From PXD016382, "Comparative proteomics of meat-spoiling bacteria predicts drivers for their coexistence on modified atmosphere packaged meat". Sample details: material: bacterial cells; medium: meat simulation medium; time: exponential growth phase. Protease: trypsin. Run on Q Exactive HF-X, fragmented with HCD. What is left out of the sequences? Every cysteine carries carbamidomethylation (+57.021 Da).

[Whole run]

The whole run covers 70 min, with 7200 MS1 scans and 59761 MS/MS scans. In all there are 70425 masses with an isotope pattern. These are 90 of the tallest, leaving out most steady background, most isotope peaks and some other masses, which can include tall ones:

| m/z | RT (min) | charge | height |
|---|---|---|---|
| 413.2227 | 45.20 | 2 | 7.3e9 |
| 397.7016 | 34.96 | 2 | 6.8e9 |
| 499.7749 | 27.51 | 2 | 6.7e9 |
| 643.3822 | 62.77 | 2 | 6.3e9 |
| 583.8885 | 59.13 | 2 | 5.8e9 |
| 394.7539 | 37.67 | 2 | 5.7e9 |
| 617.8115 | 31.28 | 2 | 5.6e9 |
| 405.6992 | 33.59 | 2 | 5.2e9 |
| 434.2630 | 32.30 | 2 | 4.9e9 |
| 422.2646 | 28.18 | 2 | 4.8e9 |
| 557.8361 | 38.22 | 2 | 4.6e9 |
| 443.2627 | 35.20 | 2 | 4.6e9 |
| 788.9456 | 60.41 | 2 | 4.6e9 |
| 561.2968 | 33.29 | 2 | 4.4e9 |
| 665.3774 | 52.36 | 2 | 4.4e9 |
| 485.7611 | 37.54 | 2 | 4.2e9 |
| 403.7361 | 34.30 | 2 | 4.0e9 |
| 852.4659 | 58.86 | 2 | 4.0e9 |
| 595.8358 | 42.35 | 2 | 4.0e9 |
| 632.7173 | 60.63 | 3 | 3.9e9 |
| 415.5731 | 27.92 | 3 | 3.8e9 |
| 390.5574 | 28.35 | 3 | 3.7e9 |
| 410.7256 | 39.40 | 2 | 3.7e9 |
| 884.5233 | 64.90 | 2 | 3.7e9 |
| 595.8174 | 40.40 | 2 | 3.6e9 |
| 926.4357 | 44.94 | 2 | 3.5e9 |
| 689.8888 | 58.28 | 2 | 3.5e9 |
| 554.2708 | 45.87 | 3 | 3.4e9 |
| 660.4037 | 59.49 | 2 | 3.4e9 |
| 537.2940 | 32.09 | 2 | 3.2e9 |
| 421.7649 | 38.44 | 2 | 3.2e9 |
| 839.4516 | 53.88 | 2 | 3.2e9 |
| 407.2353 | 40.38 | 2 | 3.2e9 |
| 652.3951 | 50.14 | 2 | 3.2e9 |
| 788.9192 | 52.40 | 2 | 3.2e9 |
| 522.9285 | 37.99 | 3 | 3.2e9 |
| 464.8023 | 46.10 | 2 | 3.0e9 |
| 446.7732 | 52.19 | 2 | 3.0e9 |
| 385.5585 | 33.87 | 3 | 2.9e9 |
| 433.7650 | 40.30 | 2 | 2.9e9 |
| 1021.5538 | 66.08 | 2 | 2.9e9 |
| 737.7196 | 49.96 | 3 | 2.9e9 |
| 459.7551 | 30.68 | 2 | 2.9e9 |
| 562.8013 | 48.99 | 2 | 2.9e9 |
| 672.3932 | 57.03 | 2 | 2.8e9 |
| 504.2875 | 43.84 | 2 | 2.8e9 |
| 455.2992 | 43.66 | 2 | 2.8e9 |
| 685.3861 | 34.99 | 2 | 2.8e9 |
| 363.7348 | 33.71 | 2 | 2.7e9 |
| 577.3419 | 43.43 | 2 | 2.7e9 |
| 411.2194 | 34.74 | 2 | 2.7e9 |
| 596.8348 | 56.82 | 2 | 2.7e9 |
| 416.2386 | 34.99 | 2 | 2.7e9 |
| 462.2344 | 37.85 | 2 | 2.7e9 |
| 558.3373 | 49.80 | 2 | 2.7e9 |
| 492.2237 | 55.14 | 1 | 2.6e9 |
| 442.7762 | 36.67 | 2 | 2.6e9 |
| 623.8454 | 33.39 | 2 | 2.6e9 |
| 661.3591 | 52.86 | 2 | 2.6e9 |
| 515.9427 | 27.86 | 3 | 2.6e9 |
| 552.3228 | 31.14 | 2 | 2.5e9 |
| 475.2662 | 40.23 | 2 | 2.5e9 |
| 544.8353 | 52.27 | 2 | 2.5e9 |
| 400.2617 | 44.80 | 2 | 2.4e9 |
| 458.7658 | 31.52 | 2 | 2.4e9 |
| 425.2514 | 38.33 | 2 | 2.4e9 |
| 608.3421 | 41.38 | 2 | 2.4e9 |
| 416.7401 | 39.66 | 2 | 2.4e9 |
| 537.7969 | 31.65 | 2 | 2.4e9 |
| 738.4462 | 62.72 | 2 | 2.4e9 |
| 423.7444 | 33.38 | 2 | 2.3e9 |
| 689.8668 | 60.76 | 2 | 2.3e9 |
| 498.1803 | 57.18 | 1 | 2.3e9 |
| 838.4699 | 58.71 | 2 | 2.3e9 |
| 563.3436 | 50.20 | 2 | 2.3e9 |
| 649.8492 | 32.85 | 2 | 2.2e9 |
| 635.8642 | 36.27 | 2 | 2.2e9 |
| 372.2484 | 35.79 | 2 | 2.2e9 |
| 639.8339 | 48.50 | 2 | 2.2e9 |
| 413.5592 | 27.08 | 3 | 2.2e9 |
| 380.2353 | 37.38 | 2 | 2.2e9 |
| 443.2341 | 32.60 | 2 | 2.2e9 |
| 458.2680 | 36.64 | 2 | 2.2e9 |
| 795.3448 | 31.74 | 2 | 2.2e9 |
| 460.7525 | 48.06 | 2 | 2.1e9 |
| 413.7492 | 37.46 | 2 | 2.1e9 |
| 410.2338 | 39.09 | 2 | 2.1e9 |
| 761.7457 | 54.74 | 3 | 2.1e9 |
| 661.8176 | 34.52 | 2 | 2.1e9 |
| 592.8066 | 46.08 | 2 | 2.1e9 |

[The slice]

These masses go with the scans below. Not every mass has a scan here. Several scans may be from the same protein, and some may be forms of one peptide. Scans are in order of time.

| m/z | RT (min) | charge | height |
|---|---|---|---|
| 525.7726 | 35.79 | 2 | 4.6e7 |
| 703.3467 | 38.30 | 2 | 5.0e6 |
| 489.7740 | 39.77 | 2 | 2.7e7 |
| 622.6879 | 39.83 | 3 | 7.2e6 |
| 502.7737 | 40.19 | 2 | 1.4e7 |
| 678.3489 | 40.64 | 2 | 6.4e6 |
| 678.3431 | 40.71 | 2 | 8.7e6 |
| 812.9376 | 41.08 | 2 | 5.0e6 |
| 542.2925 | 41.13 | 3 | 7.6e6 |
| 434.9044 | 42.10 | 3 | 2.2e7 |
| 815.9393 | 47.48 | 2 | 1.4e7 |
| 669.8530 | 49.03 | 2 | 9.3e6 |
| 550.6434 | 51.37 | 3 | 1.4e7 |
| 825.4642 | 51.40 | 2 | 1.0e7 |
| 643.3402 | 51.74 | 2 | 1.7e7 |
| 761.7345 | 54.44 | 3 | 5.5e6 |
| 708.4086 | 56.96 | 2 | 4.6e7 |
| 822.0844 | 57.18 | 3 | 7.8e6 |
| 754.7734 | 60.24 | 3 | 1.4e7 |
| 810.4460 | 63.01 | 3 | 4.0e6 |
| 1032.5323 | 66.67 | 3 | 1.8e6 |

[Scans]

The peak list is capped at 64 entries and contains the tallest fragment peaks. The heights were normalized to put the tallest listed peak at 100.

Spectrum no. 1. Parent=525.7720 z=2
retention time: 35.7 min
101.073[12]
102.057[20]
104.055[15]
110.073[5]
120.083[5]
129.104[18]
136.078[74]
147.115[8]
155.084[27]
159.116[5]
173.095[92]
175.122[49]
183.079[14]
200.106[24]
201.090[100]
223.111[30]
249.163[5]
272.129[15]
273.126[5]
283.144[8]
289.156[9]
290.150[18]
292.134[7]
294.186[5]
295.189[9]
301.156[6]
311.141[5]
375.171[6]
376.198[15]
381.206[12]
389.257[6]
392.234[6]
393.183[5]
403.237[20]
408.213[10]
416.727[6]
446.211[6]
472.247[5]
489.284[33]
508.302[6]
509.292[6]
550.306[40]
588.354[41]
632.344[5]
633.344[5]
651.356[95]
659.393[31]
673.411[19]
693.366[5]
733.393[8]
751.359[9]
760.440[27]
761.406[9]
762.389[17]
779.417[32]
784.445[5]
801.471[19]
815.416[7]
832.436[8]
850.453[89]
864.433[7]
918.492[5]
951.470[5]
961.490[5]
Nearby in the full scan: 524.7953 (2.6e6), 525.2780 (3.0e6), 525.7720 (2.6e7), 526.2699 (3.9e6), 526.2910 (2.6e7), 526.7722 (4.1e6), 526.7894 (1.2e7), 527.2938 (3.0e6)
Fragment matches: Imm-Q 101.073 | Imm-E 102.057 | Imm-F 120.083 | a2 173.095 | y1 175.122 | b2-18 183.079 | int. AQ 200.106 | b2 201.090 | b3 272.129 | y2-17 273.126 | int. AQT-18 283.144 | y2 290.150 | int. AQT 301.156 | y6-18(2+) 381.206 | y3 403.237 | y7-18(2+) 416.727 | y4 550.306 | y5-18 633.344 | y5 651.356 | y6-18 761.406 | y6-17 762.389 | y6 779.417 | y7-18 832.436 | y7 850.453 | y8-18 961.490
Best match: AEAQTFIDR
Reliability: 0.99

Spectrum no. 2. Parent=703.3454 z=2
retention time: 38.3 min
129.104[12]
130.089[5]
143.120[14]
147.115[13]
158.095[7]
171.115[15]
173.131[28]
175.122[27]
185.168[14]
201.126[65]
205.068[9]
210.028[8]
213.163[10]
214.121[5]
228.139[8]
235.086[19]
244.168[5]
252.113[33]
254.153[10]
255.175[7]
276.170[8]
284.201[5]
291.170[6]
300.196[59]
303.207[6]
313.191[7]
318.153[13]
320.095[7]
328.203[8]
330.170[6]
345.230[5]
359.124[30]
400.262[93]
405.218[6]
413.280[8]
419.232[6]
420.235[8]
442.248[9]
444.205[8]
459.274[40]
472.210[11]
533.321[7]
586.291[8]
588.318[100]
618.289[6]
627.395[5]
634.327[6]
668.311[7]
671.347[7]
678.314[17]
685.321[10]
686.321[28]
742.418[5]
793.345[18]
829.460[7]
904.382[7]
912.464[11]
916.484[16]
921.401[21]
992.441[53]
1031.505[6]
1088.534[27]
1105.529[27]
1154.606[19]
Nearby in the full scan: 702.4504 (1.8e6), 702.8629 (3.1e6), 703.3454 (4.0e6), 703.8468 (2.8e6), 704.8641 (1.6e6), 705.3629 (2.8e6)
Fragment matches: y1-18 129.104 | y1-17 130.089 | a2 143.120 | y1 147.115 | b2 171.115 | b3-64 254.153 | y3 303.207 | b3 318.153 | int. M(ox)GD 320.095 | y4 400.262 | y12-64(2+) 586.291 | y12(2+) 618.289 | y6 627.395 | prec-64(2+) 671.347 | y7 742.418 | y8 829.460 | y9 916.484 | y10 1031.505 | y11 1088.534
Best match: GLM(ox)GDSSDNIPGVK
Reliability: 0.99
Looks chimeric with: SLVIAQDSADETR/2 at m/z 702.86, with y1 175.122 | b2 201.126 | y2 276.170 | b3 300.196 | b4 413.280 | y6 678.314 | y7 793.345 | y8 921.401 | y9 992.441 | y10 1105.529

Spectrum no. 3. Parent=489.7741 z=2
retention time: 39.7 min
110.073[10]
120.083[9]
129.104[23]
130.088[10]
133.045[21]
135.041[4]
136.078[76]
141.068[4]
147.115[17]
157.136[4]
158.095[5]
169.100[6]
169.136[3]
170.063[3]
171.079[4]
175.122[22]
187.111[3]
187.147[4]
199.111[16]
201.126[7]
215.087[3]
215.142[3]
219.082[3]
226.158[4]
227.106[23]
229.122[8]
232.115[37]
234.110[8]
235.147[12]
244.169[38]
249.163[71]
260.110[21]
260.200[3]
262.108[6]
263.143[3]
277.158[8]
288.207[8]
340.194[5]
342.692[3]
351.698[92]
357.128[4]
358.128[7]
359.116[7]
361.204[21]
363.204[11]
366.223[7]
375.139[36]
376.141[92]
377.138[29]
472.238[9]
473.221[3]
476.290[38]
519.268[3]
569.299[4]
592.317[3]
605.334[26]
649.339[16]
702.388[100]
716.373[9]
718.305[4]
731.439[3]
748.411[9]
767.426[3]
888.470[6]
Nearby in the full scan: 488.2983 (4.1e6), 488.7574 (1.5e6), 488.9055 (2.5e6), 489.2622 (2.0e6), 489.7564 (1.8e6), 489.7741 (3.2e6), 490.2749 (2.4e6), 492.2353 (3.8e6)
Fragment matches: Imm-Y 136.078 | y1-17 158.095 | y1 175.122 | int. IT-28 187.147 | int. PE-28 199.111 | int. IT 215.142 | int. PE 227.106 | a2 249.163 | b2 277.158 | int. IPE 340.194 | y6-18(2+) 342.692 | y6(2+) 351.698 | y3 363.204 | y4 476.290 | y5 605.334 | y6 702.388
Best match: YIPEITSR
Reliability: 0.98

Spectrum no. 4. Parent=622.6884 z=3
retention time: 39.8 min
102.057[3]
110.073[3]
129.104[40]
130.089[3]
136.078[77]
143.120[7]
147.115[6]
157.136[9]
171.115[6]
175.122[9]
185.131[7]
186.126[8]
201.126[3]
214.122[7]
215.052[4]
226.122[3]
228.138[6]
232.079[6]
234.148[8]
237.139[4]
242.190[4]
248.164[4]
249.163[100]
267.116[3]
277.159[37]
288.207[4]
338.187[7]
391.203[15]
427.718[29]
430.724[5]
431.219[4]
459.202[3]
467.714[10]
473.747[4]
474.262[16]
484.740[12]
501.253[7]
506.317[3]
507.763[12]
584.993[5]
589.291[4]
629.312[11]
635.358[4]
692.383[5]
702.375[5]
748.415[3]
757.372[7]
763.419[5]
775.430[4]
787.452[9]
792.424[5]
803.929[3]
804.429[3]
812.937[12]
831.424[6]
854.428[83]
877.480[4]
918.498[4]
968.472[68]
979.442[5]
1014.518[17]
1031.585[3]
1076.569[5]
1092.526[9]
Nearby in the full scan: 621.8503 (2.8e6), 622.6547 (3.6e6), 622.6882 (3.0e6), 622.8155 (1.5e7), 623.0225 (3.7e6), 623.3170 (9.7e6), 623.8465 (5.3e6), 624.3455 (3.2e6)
Fragment matches: Imm-E 102.057 | y1-18 129.104 | y1-17 130.089 | Imm-Y 136.078 | y1 147.115 | y2 234.148 | b2 242.190 | y15(3+) 584.993 | y13(2+) 748.415 | y7 775.430 | y14-18(2+) 803.929 | y14-17(2+) 804.429 | y14(2+) 812.937
Best match: LKENLTTYKEDALLSK
Reliability: 0.90
Looks chimeric with: YLNPQQYYR/2 at m/z 622.82, with y1 175.122 | b2 277.159 | y2 338.187 | b3 391.203 | y3 501.253 | y4 629.312 | y5 757.372 | y6 854.428 | y7 968.472

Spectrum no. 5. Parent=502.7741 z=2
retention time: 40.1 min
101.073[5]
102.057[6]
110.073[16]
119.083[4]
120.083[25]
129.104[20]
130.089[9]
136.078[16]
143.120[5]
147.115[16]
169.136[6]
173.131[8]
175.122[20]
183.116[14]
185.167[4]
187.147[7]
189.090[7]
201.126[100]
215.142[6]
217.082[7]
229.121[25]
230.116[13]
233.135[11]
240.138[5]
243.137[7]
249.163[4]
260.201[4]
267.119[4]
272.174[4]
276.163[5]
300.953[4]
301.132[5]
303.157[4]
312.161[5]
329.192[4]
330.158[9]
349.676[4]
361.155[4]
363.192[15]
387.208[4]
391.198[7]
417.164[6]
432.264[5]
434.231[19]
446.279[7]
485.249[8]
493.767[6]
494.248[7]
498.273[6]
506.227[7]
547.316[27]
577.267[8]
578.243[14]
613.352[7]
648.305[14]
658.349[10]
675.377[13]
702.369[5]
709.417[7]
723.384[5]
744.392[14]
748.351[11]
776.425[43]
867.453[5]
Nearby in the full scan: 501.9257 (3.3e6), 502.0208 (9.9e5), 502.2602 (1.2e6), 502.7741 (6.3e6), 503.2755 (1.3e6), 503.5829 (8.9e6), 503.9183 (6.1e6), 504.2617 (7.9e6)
Fragment matches: Imm-Q 101.073 | Imm-E 102.057 | y1-18 129.104 | y1-17 130.089 | y1 147.115 | int. LT-28 187.147 | a2 201.126 | int. LT 215.142 | b2 229.121 | int. TQ 230.116 | y2 276.163 | b3-18 312.161 | y3 363.192 | y4 434.231 | prec-18(2+) 493.767 | y5 547.316 | y6-17 658.349 | y6 675.377 | y7 776.425
Best match: DLTQLASEK
Reliability: 0.99
Looks chimeric with: HYYNIGIAADTDR/3 at m/z 503.58, with y1 175.122 | b2 301.132 | y3 391.198 | y4 506.227 | y5 577.267 | b4 578.243 | y6 648.305 | b6 748.351

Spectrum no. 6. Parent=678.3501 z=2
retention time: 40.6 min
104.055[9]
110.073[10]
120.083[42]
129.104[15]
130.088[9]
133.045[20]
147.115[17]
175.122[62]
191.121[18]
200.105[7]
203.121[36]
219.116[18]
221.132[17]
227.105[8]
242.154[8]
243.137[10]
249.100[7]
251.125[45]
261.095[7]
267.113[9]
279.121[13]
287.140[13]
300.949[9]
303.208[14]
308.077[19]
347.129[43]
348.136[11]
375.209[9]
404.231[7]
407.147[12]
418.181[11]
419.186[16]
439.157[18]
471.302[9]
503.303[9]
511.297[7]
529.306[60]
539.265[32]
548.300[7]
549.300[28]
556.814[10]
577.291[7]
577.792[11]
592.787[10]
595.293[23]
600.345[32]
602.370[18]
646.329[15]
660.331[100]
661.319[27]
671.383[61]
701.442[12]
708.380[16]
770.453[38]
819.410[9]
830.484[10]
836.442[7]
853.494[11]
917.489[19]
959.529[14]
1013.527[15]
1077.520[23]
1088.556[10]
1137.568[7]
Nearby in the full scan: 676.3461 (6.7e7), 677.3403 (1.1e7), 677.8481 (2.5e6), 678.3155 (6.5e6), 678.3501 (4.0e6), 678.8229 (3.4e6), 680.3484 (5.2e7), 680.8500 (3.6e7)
Fragment matches: Imm-M 104.055 | Imm-F 120.083 | y1 175.122 | a2 221.132 | y3 404.231 | y4 503.303 | y5 602.370 | y6 701.442 | y7 830.484 | y8 959.529 | y9-18 1088.556
Best match: TFM(ox)EEVVVQTR with an M+1 precursor
Reliability: 0.95

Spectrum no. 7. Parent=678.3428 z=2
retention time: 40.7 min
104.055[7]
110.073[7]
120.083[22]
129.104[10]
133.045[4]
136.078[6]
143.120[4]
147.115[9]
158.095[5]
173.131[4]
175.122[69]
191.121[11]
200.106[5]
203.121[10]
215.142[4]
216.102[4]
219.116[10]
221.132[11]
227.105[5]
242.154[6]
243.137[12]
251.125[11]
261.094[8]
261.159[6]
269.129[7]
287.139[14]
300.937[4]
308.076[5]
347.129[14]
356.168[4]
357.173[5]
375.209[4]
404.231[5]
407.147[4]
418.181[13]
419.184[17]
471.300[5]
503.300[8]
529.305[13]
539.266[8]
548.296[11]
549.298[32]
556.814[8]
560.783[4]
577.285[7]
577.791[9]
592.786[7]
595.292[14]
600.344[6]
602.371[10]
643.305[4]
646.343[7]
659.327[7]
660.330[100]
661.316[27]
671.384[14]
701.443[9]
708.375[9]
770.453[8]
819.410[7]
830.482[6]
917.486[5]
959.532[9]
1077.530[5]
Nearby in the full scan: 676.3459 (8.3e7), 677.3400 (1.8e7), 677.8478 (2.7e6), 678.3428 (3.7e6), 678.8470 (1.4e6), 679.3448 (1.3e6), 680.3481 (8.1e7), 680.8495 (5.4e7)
Fragment matches: Imm-M 104.055 | Imm-F 120.083 | y1-17 158.095 | y1 175.122 | a2 221.132 | y3 404.231 | y4 503.300 | y5 602.371 | y6 701.443 | y7 830.482 | y8 959.532
Best match: TFM(ox)EEVVVQTR with an M+1 precursor
Reliability: 0.90

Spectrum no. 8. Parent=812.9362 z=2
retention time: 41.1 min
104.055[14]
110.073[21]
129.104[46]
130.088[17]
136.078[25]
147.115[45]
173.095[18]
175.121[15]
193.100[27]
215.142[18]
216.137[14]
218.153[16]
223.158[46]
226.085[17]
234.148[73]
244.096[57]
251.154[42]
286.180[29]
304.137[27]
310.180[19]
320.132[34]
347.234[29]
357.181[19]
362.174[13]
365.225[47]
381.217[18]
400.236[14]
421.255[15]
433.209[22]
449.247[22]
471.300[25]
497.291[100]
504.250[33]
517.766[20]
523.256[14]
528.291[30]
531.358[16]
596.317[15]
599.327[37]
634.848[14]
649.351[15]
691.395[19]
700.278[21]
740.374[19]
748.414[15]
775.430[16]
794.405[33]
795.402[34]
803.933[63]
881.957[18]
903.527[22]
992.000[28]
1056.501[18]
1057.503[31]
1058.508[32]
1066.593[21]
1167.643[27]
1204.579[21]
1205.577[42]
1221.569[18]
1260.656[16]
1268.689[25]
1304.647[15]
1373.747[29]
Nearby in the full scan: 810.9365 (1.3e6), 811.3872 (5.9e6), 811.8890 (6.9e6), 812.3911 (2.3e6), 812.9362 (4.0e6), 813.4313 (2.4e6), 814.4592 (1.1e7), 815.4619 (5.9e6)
Relative to scan 4, this peptide measures about 241.19 Da lighter. The peaks in common include scan 4's y1, y2, y7 and y13(2+).
Fragment matches: y1-18 129.104 | y1-17 130.088 | Imm-Y 136.078 | y1 147.115 | y2-18 216.137 | b2-18 226.085 | y2 234.148 | b2 244.096 | y3 347.234 | b3 357.181 | y5 531.358 | y11(2+) 634.848 | y12(2+) 691.395 | y13(2+) 748.414 | y7 775.430 | prec-18(2+) 803.933 | y8 903.527 | y9 1066.593 | y10 1167.643 | y11 1268.689
Best match: ENLTTYKEDALLSK
Reliability: 0.99
Looks chimeric with: TAM(ox)VFGQMNEPPGAR/2 at m/z 811.39, with b2 173.095 | y1 175.121 | b3 320.132 | y4 400.236 | y5 497.291 | y7 740.374 | y10 1056.501

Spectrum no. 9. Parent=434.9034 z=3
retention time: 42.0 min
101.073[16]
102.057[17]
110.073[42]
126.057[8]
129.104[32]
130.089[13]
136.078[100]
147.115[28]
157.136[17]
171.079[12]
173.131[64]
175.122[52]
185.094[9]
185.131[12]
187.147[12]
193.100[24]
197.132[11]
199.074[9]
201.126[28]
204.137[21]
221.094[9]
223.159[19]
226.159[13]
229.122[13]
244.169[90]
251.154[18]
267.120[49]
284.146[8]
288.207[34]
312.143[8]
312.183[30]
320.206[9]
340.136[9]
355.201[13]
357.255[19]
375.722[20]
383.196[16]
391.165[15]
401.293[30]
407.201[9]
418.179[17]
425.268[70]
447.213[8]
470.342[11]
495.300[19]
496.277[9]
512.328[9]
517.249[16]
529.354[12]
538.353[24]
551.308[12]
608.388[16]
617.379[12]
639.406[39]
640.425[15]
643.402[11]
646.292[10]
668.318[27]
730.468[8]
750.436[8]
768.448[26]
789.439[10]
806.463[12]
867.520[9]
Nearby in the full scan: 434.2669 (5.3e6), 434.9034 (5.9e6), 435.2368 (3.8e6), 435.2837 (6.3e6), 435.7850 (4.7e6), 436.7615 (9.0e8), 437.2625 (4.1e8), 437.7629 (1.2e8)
Fragment matches: a1 101.073 | Imm-E 102.057 | Imm-H 110.073 | Imm-Y 136.078 | y1 175.122 | b2-17 199.074 | y2 312.183 | y5(2+) 320.206 | y6-18(2+) 375.722 | int. SGYV 407.201 | b4-18 418.179 | y3 425.268 | b5-18 517.249 | y4 538.353 | y5 639.406 | b6-18 646.292 | y6-18 750.436 | y6 768.448 | y7 867.520
Best match: QSGYVETILHR
Reliability: 0.99

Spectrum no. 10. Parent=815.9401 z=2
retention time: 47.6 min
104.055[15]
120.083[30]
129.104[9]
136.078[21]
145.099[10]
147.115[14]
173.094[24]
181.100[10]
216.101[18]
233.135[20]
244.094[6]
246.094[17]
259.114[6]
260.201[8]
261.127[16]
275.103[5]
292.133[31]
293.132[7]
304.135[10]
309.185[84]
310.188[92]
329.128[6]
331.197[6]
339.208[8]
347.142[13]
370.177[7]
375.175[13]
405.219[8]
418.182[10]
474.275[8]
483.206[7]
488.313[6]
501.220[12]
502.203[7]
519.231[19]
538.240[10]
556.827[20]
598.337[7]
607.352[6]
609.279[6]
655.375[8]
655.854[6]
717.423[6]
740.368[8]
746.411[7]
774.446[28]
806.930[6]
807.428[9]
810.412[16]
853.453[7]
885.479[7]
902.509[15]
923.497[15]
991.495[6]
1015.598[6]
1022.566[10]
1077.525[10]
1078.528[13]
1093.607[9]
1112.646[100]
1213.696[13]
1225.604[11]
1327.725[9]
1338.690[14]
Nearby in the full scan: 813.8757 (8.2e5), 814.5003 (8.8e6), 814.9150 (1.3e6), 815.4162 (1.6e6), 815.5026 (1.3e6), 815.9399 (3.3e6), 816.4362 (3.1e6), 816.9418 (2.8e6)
Fragment matches: Imm-M 104.055 | y1-18 129.104 | a2 145.099 | y1 147.115 | b2 173.094 | int. GSA 216.101 | y2 260.201 | b3 304.135 | int. PIQ 339.208 | int. MNT 347.142 | b4 418.182 | y4 488.313 | b5-18 501.220 | b5-17 502.203 | b5 519.231 | y11(2+) 556.827 | y12(2+) 607.352 | y13-17(2+) 655.854 | y7 717.423 | y8 774.446 | prec-18(2+) 806.930 | prec-17(2+) 807.428 | y9-17 885.479 | y9 902.509 | y10 1015.598 | y11 1112.646 | y12 1213.696
Best match: TAMNTPIQGSAADIIK
Reliability: 0.99

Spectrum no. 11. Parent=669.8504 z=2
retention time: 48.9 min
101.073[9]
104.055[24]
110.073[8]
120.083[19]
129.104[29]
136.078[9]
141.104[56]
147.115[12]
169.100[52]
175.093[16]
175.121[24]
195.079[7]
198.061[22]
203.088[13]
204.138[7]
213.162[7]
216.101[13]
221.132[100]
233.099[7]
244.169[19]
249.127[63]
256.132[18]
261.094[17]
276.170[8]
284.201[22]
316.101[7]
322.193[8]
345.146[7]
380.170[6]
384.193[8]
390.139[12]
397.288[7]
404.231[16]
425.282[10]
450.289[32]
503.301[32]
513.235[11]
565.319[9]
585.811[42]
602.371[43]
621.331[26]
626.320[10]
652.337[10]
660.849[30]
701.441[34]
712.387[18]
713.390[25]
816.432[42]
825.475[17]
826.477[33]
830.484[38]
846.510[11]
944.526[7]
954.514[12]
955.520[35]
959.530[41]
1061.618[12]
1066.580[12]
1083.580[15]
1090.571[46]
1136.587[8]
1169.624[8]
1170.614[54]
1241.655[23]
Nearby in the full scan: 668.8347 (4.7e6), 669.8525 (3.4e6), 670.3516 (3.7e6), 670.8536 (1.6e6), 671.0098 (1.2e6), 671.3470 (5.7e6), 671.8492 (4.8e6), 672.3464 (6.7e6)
Fragment matches: Imm-Q 101.073 | Imm-M 104.055 | Imm-F 120.083 | y1 175.121 | a2 221.132 | b2 249.127 | y2 276.170 | b3 380.170 | int. MEE 390.139 | y3 404.231 | y4 503.301 | y5 602.371 | prec-18(2+) 660.849 | y6 701.441 | y7 830.484 | y8 959.530 | y9 1090.571
Best match: TFMEEVVVQTR
Reliability: 0.99

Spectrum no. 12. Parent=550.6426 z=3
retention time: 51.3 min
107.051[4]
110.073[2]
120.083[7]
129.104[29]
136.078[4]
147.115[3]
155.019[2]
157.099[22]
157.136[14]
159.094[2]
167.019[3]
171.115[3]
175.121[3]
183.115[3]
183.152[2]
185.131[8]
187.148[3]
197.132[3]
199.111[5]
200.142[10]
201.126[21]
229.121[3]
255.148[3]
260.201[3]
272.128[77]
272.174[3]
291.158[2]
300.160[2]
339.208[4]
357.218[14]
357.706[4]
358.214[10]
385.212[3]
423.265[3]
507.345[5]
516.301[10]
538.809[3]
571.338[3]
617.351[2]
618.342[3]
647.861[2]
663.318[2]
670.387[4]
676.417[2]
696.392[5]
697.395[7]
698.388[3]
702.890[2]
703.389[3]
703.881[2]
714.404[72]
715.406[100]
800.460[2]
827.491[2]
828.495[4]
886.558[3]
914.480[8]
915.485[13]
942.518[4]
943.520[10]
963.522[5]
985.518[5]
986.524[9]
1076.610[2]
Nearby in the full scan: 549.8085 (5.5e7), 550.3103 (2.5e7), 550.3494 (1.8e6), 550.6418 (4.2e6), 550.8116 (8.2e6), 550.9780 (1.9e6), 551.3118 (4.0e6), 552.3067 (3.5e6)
Fragment matches: Imm-F 120.083 | y1 175.121 | a2 200.142 | y9(2+) 538.809 | y11(2+) 647.861 | y12-18(2+) 702.890 | y12-18(2+) 13C 703.389 | y8 963.522 | y9 1076.610
Best match: NLQAFLTDETLTKR
Reliability: 0.90
Looks chimeric with: GVDIPTPFPR/2 at m/z 549.81, with b2 157.099 | b3 272.128 | y2 272.174 | b4 385.212 | y4 516.301 | y5 617.351 | y6 714.404 | y7 827.491 | y8 942.518

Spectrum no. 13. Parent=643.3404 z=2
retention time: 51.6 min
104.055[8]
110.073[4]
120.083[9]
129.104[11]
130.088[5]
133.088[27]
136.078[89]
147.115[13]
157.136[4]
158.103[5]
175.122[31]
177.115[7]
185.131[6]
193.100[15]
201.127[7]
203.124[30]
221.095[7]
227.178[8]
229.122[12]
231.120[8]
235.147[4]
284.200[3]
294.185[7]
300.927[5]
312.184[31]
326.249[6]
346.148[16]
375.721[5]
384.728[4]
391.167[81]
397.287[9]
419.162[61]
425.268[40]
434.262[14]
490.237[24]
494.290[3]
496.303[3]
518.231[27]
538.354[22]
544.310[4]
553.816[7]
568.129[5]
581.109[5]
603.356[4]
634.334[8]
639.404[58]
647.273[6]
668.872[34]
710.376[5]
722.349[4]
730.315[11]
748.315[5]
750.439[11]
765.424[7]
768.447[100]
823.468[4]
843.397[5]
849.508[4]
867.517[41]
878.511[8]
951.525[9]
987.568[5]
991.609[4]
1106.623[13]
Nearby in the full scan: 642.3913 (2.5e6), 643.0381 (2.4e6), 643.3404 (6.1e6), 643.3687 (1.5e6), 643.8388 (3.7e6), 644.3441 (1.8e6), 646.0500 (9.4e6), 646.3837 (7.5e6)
Against scan 9, the neutral mass is about 17.02 Da lighter. Recurring here: that scan's y1, y2, y3, y4, y5, y6 and y7.
Fragment matches: Imm-H 110.073 | Imm-Y 136.078 | y1 175.122 | int. GY-28 193.100 | int. VE-28 201.127 | int. GY 221.095 | int. IL 227.178 | int. VE 229.122 | y2 312.184 | y6-18(2+) 375.721 | y6(2+) 384.728 | a4 391.167 | b4 419.162 | y3 425.268 | y7(2+) 434.262 | a5 490.237 | b5 518.231 | y4 538.354 | y9(2+) 544.310 | prec-18(2+) 634.334 | y5 639.404 | b6 647.273 | b7-18 730.315 | y6-18 750.439 | y6 768.447 | b8-18 843.397 | y7-18 849.508 | y7 867.517
Best match: (pyro)-QSGYVETILHR
Reliability: 0.99

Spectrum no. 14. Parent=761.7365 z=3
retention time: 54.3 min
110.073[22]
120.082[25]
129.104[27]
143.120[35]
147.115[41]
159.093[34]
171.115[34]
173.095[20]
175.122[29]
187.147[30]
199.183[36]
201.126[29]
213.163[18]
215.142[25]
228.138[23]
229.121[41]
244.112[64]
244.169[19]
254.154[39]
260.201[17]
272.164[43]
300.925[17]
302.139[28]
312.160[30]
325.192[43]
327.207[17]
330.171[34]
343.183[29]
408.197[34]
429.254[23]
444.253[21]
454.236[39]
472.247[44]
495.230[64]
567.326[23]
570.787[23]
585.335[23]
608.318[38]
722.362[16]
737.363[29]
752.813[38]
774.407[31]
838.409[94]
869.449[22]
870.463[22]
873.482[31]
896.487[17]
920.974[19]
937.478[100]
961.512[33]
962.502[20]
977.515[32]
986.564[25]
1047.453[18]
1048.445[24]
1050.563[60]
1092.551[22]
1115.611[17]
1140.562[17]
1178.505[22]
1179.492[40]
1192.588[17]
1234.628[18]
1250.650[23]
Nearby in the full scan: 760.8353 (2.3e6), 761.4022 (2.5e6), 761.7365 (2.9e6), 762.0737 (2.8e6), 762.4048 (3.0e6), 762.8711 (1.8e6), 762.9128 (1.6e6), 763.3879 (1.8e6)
Fragment matches: Imm-H 110.073 | Imm-F 120.082 | y1-18 129.104 | y1 147.115 | a2 201.126 | b2 229.121 | y2 244.169 | b3-18 312.160 | b3 330.171 | y18(2+) 920.974 | y19(2+) 977.515 | y10 1092.551 | y12 1234.628
Best match: LDTLVADIHAAAGTEFNVNSPK
Reliability: 0.90
Looks chimeric with: GVAVVIIPDDIPANK/2 at m/z 760.95, with b3 228.138 | b4 327.207 | y4 429.254 | y8 869.449

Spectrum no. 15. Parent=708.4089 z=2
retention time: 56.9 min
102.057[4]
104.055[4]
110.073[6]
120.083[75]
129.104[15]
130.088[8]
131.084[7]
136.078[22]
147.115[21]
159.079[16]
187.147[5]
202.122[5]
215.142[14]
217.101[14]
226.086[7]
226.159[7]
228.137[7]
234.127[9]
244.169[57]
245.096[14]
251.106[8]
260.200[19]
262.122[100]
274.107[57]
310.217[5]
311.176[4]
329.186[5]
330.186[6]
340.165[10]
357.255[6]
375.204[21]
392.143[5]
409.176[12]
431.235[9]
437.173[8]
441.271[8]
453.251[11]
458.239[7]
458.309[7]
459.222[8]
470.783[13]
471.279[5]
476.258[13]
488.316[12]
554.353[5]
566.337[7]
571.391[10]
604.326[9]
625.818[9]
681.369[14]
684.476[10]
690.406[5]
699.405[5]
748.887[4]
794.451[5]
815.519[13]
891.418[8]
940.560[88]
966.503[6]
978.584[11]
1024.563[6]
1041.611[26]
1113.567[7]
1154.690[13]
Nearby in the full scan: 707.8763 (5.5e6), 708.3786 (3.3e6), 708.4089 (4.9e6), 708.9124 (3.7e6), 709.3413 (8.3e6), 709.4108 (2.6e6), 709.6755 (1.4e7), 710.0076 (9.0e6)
Fragment matches: Imm-F 120.083 | y1-18 129.104 | y1-17 130.088 | y1 147.115 | int. LT-28 187.147 | int. LT 215.142 | int. NL 228.137 | a2 234.127 | b2-17 245.096 | y2 260.200 | b2 262.122 | int. NLT-18 311.176 | int. NLT 329.186 | int. PNQ 340.165 | b3 375.204 | int. PNQI 453.251 | y8(2+) 470.783 | b4 476.258 | y4 488.316 | int. PNQII 566.337 | int. PNQIID 681.369 | prec-18(2+) 699.405 | y8 940.560 | b9-17 1024.563 | y9 1041.611 | y10 1154.690
Best match: FNLTPNQIIDLK
Reliability: 0.99
Looks chimeric with: TGDYYMIITIPK/2 at m/z 707.88, with b2 159.079 | y2 244.169 | b3 274.107 | y3 357.255 | b4 437.173 | y5 571.391 | y6 684.476 | y7 815.519 | y8 978.584

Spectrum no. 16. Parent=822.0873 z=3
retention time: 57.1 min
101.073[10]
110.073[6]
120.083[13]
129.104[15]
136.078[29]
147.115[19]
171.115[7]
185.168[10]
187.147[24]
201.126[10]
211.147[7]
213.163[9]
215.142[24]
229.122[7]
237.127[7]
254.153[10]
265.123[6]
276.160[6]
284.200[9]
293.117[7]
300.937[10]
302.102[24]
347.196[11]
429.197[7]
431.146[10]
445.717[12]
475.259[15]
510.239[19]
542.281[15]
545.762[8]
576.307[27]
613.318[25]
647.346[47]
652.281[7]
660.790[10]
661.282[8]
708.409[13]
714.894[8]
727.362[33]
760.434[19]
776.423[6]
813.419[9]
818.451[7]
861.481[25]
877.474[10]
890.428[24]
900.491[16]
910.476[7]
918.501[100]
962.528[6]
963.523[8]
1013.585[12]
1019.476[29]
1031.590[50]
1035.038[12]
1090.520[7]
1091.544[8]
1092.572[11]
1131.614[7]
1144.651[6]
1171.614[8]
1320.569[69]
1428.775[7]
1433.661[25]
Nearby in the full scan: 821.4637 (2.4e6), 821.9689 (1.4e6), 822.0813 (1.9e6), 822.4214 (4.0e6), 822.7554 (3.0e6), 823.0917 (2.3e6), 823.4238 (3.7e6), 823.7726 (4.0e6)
Fragment matches: Imm-Q 101.073 | Imm-H 110.073 | y1-18 129.104 | Imm-Y 136.078 | y1 147.115 | int. IG 171.115 | int. TL-28 187.147 | int. DI-28 201.126 | int. TL 215.142 | int. DI 229.122 | int. YE-28 265.123 | y2 276.160 | int. IIG 284.200 | int. YE 293.117 | int. ADD 302.102 | y3 347.196 | b3 429.197 | int. EADD 431.146 | b7(2+) 445.717 | y4 475.259 | b8(2+) 510.239 | b4 542.281 | b9(2+) 545.762 | y5 576.307 | b5 613.318 | y6 647.346 | b11-17(2+) 652.281 | b11(2+) 660.790 | b6 727.362 | y7 760.434 | y8 861.481 | b7 890.428 | y9-18 900.491 | y9 918.501 | y10-18 1013.585 | b8 1019.476 | y10 1031.590 | b9 1090.520 | b11 1320.569 | b12 1433.661
Best match: HYQLANYEADDIIGTLATQAEK
Reliability: 0.99

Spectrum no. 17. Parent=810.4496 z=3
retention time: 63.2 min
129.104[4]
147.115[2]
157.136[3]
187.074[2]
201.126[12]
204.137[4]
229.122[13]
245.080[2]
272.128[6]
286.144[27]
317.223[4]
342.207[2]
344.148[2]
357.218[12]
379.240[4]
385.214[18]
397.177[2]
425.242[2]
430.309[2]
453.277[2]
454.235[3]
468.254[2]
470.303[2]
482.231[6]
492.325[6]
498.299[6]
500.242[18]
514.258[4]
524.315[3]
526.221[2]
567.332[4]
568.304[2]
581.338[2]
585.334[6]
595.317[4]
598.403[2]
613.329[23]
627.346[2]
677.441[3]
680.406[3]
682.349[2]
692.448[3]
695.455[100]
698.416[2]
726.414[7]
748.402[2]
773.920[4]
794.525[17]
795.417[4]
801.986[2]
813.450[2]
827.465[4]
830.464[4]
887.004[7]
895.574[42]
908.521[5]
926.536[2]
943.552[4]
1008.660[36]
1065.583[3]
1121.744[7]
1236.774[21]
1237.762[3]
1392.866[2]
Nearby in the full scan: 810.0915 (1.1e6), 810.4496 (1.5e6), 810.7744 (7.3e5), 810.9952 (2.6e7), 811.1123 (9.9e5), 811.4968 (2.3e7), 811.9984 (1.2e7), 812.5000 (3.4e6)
Fragment matches: y1-18 129.104 | y1 147.115 | b2 187.074 | b4-18 397.177 | b5-18 526.221 | y14(2+) 773.920 | y15(2+) 830.464 | y16(2+) 887.004 | y17(2+) 943.552 | y19(2+) 1065.583
Best match: EGIDEILIITGDRDLTQLASEK
Reliability: 0.90
Looks chimeric with: DIGVDIITVPPAIIGK/2 at m/z 810.99, with y2 204.137 | b2 229.122 | b3 286.144 | y3 317.223 | b4 385.214 | y4 430.309 | b5 500.242 | y6 598.403 | b6 613.329 | y7 695.455 | b7 726.414 | y8 794.525 | b8 827.465 | y9 895.574 | b9 926.536 | y10 1008.660 | y11 1121.744 | y12 1236.774 | y14 1392.866

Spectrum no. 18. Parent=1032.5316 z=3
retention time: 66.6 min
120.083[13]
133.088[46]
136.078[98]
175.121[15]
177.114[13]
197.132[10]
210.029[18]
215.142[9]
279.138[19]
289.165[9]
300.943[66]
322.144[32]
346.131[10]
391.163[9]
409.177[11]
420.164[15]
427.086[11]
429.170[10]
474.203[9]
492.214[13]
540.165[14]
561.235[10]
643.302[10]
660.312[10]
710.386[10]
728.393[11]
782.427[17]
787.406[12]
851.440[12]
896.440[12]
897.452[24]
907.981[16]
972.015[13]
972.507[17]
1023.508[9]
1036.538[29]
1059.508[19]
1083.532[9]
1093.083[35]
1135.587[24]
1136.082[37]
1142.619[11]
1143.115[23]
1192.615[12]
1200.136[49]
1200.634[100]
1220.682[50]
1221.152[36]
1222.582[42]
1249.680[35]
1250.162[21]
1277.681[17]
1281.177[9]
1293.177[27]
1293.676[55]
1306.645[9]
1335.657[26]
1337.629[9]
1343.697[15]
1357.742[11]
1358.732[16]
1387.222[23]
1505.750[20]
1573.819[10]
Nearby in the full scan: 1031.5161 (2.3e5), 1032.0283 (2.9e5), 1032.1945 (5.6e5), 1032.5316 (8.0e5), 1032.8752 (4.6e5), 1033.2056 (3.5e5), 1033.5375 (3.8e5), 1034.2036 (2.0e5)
Fragment matches: Imm-Y 136.078 | y1 175.121 | b3 322.144 | b4-18 391.163 | b4 409.177 | b5-18 492.214 | y6 782.427 | y13(2+) 787.406 | y14(2+) 851.440 | y7 897.452 | y15(2+) 907.981 | y16(2+) 972.015 | b10 1023.508 | y17(2+) 1036.538 | y18(2+) 1093.083 | y19(2+) 1142.619 | y19(2+) 13C 1143.115 | y20(2+) 1200.136 | y20(2+) 13C 1200.634 | y10 1220.682 | y21(2+) 1249.680 | y22(2+) 1293.177 | y22(2+) 13C 1293.676 | y23(2+) 1343.697 | y11 1357.742 | y24(2+) 1387.222 | y13 1573.819
Best match: TGYSTSVDVLEQLQSEHPIIDLVMTYR with an M+1 precursor
Reliability: 0.99

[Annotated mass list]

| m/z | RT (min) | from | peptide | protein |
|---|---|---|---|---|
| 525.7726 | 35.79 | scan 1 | AEAQTFIDR | polA |
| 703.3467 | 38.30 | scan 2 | GLM(ox)GDSSDNIPGVK | polA |
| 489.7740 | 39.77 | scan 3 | YIPEITSR | polA |
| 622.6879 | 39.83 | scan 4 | LKENLTTYKEDALLSK | polA |
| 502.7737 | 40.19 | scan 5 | DLTQLASEK | polA |
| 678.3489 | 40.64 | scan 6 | TFM(ox)EEVVVQTR with an M+1 precursor | polA |
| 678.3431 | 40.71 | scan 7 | TFM(ox)EEVVVQTR with an M+1 precursor | polA |
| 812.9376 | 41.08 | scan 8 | ENLTTYKEDALLSK | polA |
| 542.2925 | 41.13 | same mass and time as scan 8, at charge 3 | ENLTTYKEDALLSK | polA |
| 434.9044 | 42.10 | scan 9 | QSGYVETILHR | polA |
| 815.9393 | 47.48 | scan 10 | TAMNTPIQGSAADIIK | polA |
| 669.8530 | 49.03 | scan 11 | TFMEEVVVQTR | polA |
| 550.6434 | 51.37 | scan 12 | NLQAFLTDETLTKR | polA |
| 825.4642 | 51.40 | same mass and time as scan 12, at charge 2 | NLQAFLTDETLTKR | polA |
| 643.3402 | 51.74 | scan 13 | (pyro)-QSGYVETILHR | polA |
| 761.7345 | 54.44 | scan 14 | LDTLVADIHAAAGTEFNVNSPK | polA |
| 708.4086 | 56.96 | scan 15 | FNLTPNQIIDLK | polA |
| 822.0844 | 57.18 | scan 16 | HYQLANYEADDIIGTLATQAEK | polA |
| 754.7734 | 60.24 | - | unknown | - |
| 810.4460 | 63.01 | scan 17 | EGIDEILIITGDRDLTQLASEK | polA |
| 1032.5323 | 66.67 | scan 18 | TGYSTSVDVLEQLQSEHPIIDLVMTYR with an M+1 precursor | polA |

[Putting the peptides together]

- Scans 1, 2, 3, 4, 5, 6, 7, 8, 9, 10, 11, 12, 13, 14, 15, 16, 17 and 18: 15 peptides of DNA polymerase I (polA, A0A1D2LXK9). These scans cover residues 103-146, 171-196, 228-243, 359-372, 514-535, 555-581, 733-741, 751-772, 775-782 and 793-808 of its 879 residues.